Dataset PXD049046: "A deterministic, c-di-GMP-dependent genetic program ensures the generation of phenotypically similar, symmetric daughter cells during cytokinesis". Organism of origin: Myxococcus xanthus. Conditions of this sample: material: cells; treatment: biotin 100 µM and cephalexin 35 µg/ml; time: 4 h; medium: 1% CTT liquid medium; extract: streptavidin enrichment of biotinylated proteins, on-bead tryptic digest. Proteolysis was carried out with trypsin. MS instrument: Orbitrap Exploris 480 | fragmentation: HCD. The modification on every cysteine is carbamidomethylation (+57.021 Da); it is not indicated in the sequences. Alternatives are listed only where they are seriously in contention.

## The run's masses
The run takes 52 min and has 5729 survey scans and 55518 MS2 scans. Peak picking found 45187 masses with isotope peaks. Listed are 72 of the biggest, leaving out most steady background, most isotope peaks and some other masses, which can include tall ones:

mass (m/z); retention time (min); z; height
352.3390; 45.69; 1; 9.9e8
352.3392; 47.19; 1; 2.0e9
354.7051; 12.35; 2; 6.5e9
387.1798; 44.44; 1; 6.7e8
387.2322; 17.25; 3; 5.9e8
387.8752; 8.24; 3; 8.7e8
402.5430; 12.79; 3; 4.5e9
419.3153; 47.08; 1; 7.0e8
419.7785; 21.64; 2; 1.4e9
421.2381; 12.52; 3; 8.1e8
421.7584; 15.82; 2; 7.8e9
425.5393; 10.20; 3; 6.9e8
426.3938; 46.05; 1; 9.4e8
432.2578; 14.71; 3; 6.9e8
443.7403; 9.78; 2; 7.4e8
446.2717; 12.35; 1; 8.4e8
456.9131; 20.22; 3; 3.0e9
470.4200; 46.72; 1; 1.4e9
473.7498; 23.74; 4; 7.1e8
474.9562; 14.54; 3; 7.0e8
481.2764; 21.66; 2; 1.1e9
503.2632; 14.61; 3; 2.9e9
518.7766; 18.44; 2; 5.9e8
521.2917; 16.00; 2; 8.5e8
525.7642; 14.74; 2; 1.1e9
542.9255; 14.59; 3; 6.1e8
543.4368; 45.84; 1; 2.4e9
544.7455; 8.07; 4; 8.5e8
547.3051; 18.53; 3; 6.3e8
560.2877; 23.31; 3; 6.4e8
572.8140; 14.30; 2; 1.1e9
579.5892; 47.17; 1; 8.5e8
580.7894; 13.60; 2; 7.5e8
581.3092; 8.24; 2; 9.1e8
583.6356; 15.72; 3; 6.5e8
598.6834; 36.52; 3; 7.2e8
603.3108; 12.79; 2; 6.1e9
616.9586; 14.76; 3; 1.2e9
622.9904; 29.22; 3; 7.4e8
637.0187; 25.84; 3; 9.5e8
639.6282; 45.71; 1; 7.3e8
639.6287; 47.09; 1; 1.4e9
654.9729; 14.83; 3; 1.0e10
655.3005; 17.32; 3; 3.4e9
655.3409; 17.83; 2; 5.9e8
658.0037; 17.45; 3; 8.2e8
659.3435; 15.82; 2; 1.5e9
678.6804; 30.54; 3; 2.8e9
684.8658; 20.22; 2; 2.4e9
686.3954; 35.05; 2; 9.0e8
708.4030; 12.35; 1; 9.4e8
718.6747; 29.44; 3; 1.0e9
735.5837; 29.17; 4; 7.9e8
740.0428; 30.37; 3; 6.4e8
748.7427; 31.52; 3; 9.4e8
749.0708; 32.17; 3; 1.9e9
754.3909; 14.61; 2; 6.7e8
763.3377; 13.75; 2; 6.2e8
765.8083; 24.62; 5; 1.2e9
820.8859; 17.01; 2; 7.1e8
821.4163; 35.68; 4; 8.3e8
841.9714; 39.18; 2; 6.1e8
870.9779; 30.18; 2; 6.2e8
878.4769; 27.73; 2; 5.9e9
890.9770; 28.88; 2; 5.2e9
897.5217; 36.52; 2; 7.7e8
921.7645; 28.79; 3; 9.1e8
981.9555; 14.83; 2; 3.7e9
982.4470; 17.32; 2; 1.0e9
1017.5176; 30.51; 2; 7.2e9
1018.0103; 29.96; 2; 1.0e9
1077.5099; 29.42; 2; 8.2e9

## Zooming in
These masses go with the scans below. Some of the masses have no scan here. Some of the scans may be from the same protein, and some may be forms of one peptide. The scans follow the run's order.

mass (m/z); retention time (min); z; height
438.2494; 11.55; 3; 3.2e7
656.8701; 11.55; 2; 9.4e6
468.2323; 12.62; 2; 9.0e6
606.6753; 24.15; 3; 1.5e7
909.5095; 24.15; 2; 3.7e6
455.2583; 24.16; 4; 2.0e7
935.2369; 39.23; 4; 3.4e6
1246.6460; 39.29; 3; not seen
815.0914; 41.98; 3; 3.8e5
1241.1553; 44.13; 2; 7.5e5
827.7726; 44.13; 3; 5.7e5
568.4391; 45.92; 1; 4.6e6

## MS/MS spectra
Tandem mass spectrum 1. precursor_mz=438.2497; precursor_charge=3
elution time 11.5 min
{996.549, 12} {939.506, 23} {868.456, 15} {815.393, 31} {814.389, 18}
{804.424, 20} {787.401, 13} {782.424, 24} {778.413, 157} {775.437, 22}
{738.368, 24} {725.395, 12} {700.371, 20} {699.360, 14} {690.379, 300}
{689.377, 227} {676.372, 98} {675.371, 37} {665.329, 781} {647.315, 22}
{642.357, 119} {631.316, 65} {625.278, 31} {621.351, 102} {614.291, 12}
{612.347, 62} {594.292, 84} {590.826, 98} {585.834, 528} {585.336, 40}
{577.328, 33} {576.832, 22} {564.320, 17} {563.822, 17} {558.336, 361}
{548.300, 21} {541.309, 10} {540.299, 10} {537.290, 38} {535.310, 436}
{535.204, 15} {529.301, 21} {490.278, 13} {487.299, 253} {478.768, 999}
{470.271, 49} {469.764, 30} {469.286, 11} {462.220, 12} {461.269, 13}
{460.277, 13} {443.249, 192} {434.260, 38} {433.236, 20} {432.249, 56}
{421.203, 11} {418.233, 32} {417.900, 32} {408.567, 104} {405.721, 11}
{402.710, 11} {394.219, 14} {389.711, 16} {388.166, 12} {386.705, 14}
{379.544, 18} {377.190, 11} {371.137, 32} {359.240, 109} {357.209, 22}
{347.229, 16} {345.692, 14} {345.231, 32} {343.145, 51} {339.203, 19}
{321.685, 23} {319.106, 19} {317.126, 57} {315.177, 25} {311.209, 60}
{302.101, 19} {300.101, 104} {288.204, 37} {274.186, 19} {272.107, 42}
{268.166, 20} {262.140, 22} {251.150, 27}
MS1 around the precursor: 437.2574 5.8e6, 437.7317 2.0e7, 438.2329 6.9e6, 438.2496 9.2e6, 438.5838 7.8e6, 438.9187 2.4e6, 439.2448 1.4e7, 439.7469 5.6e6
Marked peaks: 274.186 (y2), 642.357 (y6), 321.685 (y6²⁺), 443.249 (y8²⁺), 478.768 (y9²⁺), 535.310 (y10²⁺), 357.209 (y10³⁺), 585.834 (y11²⁺), 621.351 (y12²⁺), 868.456 (y8-NH3), 939.506 (y9-NH3), 469.764 (y9-H2O²⁺), 576.832 (y11-H2O²⁺), 612.347 (y12-H2O²⁺), 339.203 (b4-H2O), 432.249 (precursor-H2O³⁺), 315.177 (int. ASR)
Possible identities:
1) AATLASRPAEAVR: 99%
From: Enoyl-CoA hydratase/isomerase family protein (MXAN_7157, Q1CWF3)
Apparently also in the isolation window: ANMAQAIR, 2+, precursor 437.73. Ions: 288.204 (y2), 317.126 (b3), 359.240 (y3), 388.166 (b4), 487.299 (y4), 558.336 (y5), 689.377 (y6)

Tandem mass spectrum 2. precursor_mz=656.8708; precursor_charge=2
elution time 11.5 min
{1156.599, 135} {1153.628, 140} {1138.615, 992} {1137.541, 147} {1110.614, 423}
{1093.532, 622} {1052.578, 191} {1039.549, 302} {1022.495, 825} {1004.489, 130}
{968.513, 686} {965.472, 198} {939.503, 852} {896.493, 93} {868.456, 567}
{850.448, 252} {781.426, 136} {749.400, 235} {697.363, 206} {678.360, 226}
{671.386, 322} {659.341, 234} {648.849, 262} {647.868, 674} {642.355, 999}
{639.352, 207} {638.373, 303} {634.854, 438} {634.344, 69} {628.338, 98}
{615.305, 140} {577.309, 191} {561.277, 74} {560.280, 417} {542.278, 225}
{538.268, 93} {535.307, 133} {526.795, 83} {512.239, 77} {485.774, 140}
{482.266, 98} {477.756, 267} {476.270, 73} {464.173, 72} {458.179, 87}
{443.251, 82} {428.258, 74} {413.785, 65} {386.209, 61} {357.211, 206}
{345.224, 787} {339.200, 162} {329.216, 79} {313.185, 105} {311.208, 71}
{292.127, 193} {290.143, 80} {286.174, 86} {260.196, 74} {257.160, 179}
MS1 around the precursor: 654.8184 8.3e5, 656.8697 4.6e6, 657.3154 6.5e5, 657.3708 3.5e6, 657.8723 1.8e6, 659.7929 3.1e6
Same neutral mass as scan 1, in a different charge state and at about the same time. Recurring here: that scan's y6, y8²⁺ and y10²⁺.
Marked peaks: 345.224 (y3), 642.355 (y6), 443.251 (y8²⁺), 535.307 (y10²⁺), 357.211 (b4), 671.386 (b7), 968.513 (b10), 1039.549 (b11), 1138.615 (b12), 257.160 (y2-NH3), 781.426 (y7-NH3), 868.456 (y8-NH3), 939.503 (y9-NH3), 1052.578 (y10-NH3), 526.795 (y10-NH3²⁺), 1153.628 (y11-NH3), 339.200 (b4-H2O), 329.216 (a4), 647.868 (precursor-H2O²⁺), 286.174 (int. ATL), 428.258 (int. LASR)
Possible identities:
1) AATLASRPAEAVR: 99%
From: Enoyl-CoA hydratase/isomerase family protein (MXAN_7157, Q1CWF3)
Apparently also in the isolation window: GYAGDTATTSEIK, 2+, precursor 657.32. Ions: 260.196 (y2), 292.127 (b3), 464.173 (b5), 476.270 (y4), 678.360 (y6), 749.400 (y7), 850.448 (y8), 965.472 (y9), 1022.495 (y10), 1093.532 (y11)

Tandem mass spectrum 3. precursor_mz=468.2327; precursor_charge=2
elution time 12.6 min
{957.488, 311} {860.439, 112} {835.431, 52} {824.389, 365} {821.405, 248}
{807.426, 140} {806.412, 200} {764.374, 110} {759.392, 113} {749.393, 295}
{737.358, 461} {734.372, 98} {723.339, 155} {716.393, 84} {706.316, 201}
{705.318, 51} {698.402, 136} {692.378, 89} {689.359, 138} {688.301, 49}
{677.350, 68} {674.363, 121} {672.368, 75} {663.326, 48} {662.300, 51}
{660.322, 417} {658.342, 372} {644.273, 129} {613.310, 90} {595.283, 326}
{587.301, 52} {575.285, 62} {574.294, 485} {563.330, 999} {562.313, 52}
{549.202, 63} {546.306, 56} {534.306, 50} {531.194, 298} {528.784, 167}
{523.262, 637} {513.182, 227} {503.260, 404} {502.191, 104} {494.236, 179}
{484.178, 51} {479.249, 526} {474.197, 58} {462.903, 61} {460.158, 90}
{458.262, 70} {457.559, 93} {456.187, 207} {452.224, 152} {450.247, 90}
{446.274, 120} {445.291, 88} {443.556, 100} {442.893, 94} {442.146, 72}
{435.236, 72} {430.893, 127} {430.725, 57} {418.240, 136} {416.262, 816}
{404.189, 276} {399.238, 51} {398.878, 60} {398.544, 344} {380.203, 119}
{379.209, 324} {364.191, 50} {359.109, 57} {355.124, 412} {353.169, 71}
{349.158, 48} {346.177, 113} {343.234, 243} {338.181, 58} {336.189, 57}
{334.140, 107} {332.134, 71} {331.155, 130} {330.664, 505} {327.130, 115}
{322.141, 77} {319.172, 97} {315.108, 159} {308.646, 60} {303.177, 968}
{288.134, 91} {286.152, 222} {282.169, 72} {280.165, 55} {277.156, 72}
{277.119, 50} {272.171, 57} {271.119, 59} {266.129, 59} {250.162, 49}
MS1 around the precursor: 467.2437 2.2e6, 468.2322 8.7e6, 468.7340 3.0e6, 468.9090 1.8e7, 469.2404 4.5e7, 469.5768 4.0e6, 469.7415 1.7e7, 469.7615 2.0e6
Marked peaks: 303.177 (y2), 416.262 (y3), 563.330 (y4), 282.169 (y4²⁺), 692.378 (y5), 749.393 (y6), 806.412 (y7), 286.152 (y2-NH3), 399.238 (y3-NH3), 546.306 (y4-NH3), 674.363 (y5-H2O), 338.181 (y5-NH3²⁺), 355.124 (b4-H2O), 502.191 (b5-H2O), 334.140 (int. GEF)
Possible identities:
1) EGGEFIQR: 99%
From: Enoyl-CoA hydratase/isomerase family protein (MXAN_7157, Q1CWF3)
Apparently also in the isolation window: HQLAYVDEAAKR, 3+, precursor 467.58. Ions: 379.209 (b3), 445.291 (y4), 450.247 (b4), 613.310 (b5), 689.359 (y6)

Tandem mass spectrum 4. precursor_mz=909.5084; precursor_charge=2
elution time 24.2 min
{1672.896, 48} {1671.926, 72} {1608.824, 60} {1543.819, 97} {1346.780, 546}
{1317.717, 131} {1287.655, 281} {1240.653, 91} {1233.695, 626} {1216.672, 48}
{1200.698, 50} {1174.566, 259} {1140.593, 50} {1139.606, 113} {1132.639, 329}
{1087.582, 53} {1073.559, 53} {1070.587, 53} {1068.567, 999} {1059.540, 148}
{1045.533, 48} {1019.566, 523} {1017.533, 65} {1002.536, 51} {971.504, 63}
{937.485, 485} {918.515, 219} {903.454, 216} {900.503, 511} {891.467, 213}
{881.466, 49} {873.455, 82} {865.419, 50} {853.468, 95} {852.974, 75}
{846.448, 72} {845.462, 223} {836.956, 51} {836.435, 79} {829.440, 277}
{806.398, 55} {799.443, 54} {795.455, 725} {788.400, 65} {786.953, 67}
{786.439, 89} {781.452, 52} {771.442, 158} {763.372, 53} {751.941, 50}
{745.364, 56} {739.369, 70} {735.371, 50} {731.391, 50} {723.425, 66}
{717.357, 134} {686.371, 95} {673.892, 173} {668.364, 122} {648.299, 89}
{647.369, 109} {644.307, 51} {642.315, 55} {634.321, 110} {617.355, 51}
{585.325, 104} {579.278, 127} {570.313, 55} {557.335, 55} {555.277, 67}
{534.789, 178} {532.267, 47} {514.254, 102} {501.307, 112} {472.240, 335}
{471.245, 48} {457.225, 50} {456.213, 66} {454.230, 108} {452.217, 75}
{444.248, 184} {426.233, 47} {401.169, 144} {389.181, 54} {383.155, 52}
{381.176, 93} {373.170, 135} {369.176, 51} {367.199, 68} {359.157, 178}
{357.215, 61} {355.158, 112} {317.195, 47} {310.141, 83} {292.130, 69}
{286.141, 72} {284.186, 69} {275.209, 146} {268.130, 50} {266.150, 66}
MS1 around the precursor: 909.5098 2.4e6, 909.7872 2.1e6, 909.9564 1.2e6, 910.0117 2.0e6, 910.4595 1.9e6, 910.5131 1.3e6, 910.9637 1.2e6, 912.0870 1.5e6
Marked peaks: 275.209 (y2), 501.307 (y4), 771.442 (y6), 918.515 (y7), 1019.566 (y8), 1132.639 (y9), 1233.695 (y10), 617.355 (y10²⁺), 1346.780 (y11), 673.892 (y11²⁺), 723.425 (y12²⁺), 751.941 (y13²⁺), 795.455 (y14²⁺), 852.974 (y15²⁺), 373.170 (b4), 472.240 (b5), 585.325 (b6), 686.371 (b7), 799.443 (b8), 900.503 (b9), 1317.717 (b12), 1543.819 (b14), 1671.926 (b15), 1002.536 (y8-NH3), 1216.672 (y10-NH3), 786.439 (y14-H2O²⁺), 786.953 (y14-NH3²⁺), 355.158 (b4-H2O), 454.230 (b5-H2O), 668.364 (b7-H2O), 781.452 (b8-H2O), 444.248 (a5), 357.215 (int. SGVL), 359.157 (int. DSGV), 853.468 (y15²⁺ 13C)
Possible identities:
1) LDSGVLTLTFNRPEKK: 99%
From: Enoyl-CoA hydratase/isomerase family protein (MXAN_7157, Q1CWF3)

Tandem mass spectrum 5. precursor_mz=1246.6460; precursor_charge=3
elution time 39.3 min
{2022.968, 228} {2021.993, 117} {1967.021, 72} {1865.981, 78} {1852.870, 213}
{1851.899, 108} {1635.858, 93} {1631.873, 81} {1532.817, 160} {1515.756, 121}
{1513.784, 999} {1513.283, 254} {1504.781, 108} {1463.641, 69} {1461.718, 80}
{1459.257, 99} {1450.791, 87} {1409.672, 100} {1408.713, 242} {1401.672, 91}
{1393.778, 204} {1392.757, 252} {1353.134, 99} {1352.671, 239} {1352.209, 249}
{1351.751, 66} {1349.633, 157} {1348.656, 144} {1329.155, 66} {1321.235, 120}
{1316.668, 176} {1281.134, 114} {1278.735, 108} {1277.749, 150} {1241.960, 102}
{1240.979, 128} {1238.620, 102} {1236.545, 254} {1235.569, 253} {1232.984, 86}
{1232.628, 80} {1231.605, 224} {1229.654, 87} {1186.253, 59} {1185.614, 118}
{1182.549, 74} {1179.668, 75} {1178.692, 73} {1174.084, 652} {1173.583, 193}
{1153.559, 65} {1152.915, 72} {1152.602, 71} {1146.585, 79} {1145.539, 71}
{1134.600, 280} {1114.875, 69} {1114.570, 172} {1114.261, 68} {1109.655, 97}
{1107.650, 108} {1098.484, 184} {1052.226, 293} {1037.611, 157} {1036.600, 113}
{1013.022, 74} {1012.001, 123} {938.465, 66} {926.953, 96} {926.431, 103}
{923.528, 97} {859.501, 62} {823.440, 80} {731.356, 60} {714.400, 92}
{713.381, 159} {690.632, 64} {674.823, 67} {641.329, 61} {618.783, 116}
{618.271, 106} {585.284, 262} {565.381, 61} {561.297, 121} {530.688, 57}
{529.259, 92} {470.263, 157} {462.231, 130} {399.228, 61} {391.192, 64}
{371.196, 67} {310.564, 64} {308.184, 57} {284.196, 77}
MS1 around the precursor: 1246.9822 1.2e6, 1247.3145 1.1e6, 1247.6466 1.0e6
Marked peaks: 391.192 (y3), 462.231 (y4), 561.297 (y5), 823.440 (y7), 938.465 (y8), 1098.484 (y9), 1235.569 (y10), 618.271 (y10²⁺), 1348.656 (y11), 674.823 (y11²⁺), 1461.718 (y12), 731.356 (y12²⁺), 1851.899 (y16), 926.431 (y16²⁺), 2021.993 (y18), 1173.583 (y22²⁺), 1513.283 (y29²⁺), 284.196 (b3), 399.228 (b4), 470.263 (b5), 585.284 (b6), 713.381 (b7), 923.528 (b9), 1036.600 (b10), 1107.650 (b11), 1178.692 (b12), 1277.749 (b13), 1392.757 (b14), 1504.781 (y29-NH3²⁺), 1240.979 (precursor-NH3³⁺)
Possible identities:
1) ALVDADKPILAAVDGPAVGIGTTMLLHCDYVVASER: 99%
From: Enoyl-CoA hydratase/isomerase family protein (MXAN_7157, Q1CWF3)

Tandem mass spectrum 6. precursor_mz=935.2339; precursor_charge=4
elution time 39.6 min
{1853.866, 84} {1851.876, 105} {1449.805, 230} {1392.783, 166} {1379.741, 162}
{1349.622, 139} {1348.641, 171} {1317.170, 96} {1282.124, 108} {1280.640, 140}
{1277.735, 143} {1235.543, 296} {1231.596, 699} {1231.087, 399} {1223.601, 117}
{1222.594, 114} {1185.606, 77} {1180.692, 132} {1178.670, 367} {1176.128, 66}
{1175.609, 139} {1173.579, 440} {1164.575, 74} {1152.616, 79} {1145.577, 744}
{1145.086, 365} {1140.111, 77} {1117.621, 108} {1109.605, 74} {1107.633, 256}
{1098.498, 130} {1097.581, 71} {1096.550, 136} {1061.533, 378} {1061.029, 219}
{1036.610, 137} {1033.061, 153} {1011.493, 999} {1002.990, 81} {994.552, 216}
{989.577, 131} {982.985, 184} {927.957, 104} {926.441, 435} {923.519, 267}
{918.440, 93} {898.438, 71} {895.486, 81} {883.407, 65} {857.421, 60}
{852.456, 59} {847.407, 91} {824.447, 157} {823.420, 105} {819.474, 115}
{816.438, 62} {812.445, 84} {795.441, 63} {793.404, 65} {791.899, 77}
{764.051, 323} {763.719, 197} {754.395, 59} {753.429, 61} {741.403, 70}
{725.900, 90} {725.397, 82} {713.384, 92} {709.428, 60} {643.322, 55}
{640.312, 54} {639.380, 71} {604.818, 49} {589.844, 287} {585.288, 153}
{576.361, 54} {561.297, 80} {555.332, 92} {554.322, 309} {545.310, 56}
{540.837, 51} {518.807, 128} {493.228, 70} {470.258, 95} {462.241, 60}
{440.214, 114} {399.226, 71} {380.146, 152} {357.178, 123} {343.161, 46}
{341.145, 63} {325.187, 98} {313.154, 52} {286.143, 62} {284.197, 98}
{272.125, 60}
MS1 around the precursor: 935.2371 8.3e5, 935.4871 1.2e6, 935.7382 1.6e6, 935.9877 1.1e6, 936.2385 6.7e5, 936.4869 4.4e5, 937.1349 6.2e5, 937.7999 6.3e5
Same neutral mass as scan 5, at another charge and at about the same time. Shared peaks include scan 5's b14, y5, y9, y10, y11, y16, y16²⁺ and y22²⁺.
Marked peaks: 561.297 (y5), 823.420 (y7), 1098.498 (y9), 1235.543 (y10), 1348.641 (y11), 847.407 (y14²⁺), 1851.876 (y16), 926.441 (y16²⁺), 982.985 (y17²⁺), 1011.493 (y18²⁺), 1061.029 (y19²⁺), 1096.550 (y20²⁺), 1145.086 (y21²⁺), 763.719 (y21³⁺), 1173.579 (y22²⁺), 1231.087 (y23²⁺), 1280.640 (y24²⁺), 284.197 (b3), 399.226 (b4), 470.258 (b5), 585.288 (b6), 713.384 (b7), 923.519 (b9), 1036.610 (b10), 518.807 (b10²⁺), 1107.633 (b11), 554.322 (b11²⁺), 1178.670 (b12), 589.844 (b12²⁺), 1277.735 (b13), 639.380 (b13²⁺), 1392.783 (b14), 1449.805 (b15), 725.397 (b15²⁺), 1145.577 (b34³⁺), 1002.990 (y18-NH3²⁺), 1164.575 (y22-H2O²⁺), 1222.594 (y23-NH3²⁺), 793.404 (b8-NH3), 545.310 (b11-H2O²⁺), 272.125 (int. VDG), 286.143 (int. VDA), 325.187 (int. GPAV), 341.145 (int. DGPA), 343.161 (int. AVDG), 357.178 (int. AAVD), 725.900 (b15²⁺ 13C), 764.051 (y21³⁺ 13C), 1061.533 (y19²⁺ 13C), 1231.596 (y23²⁺ 13C)
Possible identities:
1) ALVDADKPILAAVDGPAVGIGTTMLLHCDYVVASER: 99%
From: Enoyl-CoA hydratase/isomerase family protein (MXAN_7157, Q1CWF3)

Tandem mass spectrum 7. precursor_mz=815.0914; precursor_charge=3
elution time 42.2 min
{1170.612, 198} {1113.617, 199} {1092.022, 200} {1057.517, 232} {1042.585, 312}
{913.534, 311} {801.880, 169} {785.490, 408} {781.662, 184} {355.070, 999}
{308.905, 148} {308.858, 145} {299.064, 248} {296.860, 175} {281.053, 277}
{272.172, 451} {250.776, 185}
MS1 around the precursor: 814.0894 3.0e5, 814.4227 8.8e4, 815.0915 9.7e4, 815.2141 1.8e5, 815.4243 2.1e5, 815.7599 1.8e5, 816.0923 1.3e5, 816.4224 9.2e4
Marked peaks: 272.172 (y2), 785.490 (y7), 913.534 (y9), 1042.585 (y10), 1113.617 (y11), 1057.517 (b9), 1170.612 (b10)
Possible identities:
1) FHMPFVQLGLCAEGASSLLIPR: 90%
From: Enoyl-CoA hydratase/isomerase family protein (MXAN_7157, Q1CWF3)

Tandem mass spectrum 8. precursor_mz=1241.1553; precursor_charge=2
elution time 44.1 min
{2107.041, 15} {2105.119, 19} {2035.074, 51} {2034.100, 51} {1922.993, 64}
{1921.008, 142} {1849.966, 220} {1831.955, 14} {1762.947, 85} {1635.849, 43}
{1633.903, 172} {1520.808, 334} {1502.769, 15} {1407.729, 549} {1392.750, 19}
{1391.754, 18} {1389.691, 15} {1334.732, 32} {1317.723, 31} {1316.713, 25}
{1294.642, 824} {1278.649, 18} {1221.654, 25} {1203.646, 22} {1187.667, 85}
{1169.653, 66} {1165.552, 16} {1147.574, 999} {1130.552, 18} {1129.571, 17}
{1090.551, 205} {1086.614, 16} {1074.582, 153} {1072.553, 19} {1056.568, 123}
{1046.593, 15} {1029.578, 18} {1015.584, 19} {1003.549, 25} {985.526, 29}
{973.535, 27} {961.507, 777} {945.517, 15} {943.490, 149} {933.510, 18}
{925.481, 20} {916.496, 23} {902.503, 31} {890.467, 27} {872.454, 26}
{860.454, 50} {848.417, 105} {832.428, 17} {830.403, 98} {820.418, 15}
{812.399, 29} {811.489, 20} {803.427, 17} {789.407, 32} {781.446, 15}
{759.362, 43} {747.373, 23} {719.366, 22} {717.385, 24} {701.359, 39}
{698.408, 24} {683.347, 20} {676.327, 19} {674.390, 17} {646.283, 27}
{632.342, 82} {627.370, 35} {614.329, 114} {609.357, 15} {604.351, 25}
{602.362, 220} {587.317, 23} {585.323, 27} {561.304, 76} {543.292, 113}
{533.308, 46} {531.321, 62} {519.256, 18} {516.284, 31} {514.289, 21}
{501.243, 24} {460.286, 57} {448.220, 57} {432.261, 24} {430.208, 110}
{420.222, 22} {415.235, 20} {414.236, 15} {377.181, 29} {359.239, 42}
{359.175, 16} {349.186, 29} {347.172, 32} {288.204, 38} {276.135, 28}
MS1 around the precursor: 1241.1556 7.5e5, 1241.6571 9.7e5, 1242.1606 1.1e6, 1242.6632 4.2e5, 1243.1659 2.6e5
Marked peaks: 288.204 (y2), 359.239 (y3), 460.286 (y4), 531.321 (y5), 602.362 (y6), 717.385 (y7), 1090.551 (y10), 1147.574 (y11), 1294.642 (y12), 1407.729 (y13), 1633.903 (y15), 1762.947 (y16), 1849.966 (y17), 925.481 (y17²⁺), 1921.008 (y18), 2034.100 (y19), 2105.119 (y20), 377.181 (b4), 448.220 (b5), 561.304 (b6), 632.342 (b7), 719.366 (b8), 848.417 (b9), 961.507 (b10), 1074.582 (b11), 1187.667 (b12), 1334.732 (b13), 1391.754 (b14), 1520.808 (b15), 514.289 (y5-NH3), 1072.553 (y10-H2O), 1129.571 (y11-H2O), 1130.552 (y11-NH3), 1831.955 (y17-H2O), 916.496 (y17-H2O²⁺), 359.175 (b4-H2O), 430.208 (b5-H2O), 543.292 (b6-H2O), 614.329 (b7-H2O), 701.359 (b8-H2O), 830.403 (b9-H2O), 943.490 (b10-H2O), 1056.568 (b11-H2O), 1169.653 (b12-H2O), 1316.713 (b13-H2O), 1502.769 (b15-H2O), 349.186 (a4), 420.222 (a5), 533.308 (a6), 820.418 (a9), 933.510 (a10), 1046.593 (a11), 276.135 (int. AGF), 347.172 (int. AGFA), 1317.723 (b13-H2O 13C), 1392.750 (b14 13C)
Possible identities:
1) TAGFALASELLLFGEPFDAATALR: 99%
From: Enoyl-CoA hydratase/isomerase family protein (MXAN_7157, Q1CWF3)

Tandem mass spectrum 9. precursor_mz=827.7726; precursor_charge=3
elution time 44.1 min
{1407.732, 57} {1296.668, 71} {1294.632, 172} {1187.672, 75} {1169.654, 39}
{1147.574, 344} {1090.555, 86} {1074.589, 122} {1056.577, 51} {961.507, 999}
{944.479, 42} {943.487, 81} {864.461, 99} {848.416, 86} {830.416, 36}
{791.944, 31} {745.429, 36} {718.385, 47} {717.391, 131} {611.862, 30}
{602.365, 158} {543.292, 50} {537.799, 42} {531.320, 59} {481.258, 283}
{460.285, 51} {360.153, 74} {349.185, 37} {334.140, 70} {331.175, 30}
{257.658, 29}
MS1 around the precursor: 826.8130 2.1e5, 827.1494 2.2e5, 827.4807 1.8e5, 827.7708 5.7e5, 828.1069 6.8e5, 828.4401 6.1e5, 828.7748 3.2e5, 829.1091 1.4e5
Same neutral mass as scan 8, at another charge and at about the same time. Recurring here: that scan's y4, y5, y6, y7, y10, y11, y12 and y13.
Marked peaks: 460.285 (y4), 531.320 (y5), 602.365 (y6), 717.391 (y7), 864.461 (y8), 481.258 (y9²⁺), 1090.555 (y10), 1147.574 (y11), 1294.632 (y12), 1407.732 (y13), 848.416 (b9), 961.507 (b10), 1074.589 (b11), 1187.672 (b12), 257.658 (y5-NH3²⁺), 944.479 (y9-NH3), 543.292 (b6-H2O), 830.416 (b9-H2O), 943.487 (b10-H2O), 1056.577 (b11-H2O), 1169.654 (b12-H2O), 334.140 (int. FGE)
Possible identities:
1) TAGFALASELLLFGEPFDAATALR: 99%
From: Enoyl-CoA hydratase/isomerase family protein (MXAN_7157, Q1CWF3)

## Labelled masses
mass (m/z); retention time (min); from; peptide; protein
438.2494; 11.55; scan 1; AATLASRPAEAVR; Enoyl-CoA hydratase/isomerase family protein (Q1CWF3)
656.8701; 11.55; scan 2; AATLASRPAEAVR; Enoyl-CoA hydratase/isomerase family protein (Q1CWF3)
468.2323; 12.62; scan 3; EGGEFIQR; Enoyl-CoA hydratase/isomerase family protein (Q1CWF3)
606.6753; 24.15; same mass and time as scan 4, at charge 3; LDSGVLTLTFNRPEKK; Enoyl-CoA hydratase/isomerase family protein (Q1CWF3)
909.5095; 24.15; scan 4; LDSGVLTLTFNRPEKK; Enoyl-CoA hydratase/isomerase family protein (Q1CWF3)
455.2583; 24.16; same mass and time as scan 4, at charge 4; LDSGVLTLTFNRPEKK; Enoyl-CoA hydratase/isomerase family protein (Q1CWF3)
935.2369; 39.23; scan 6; ALVDADKPILAAVDGPAVGIGTTMLLHCDYVVASER; Enoyl-CoA hydratase/isomerase family protein (Q1CWF3)
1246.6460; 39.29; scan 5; ALVDADKPILAAVDGPAVGIGTTMLLHCDYVVASER; Enoyl-CoA hydratase/isomerase family protein (Q1CWF3)
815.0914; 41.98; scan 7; FHMPFVQLGLCAEGASSLLIPR; Enoyl-CoA hydratase/isomerase family protein (Q1CWF3)
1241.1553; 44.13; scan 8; TAGFALASELLLFGEPFDAATALR; Enoyl-CoA hydratase/isomerase family protein (Q1CWF3)
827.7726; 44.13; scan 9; TAGFALASELLLFGEPFDAATALR; Enoyl-CoA hydratase/isomerase family protein (Q1CWF3)
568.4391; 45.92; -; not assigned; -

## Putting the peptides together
- Scans 1, 2, 3, 4, 5, 6, 7, 8 and 9: 6 peptides of Enoyl-CoA hydratase/isomerase family protein (MXAN_7157, Q1CWF3). These scans cover residues 9-24, 87-122, 125-170, 191-203 and 224-231 of its 250 residues.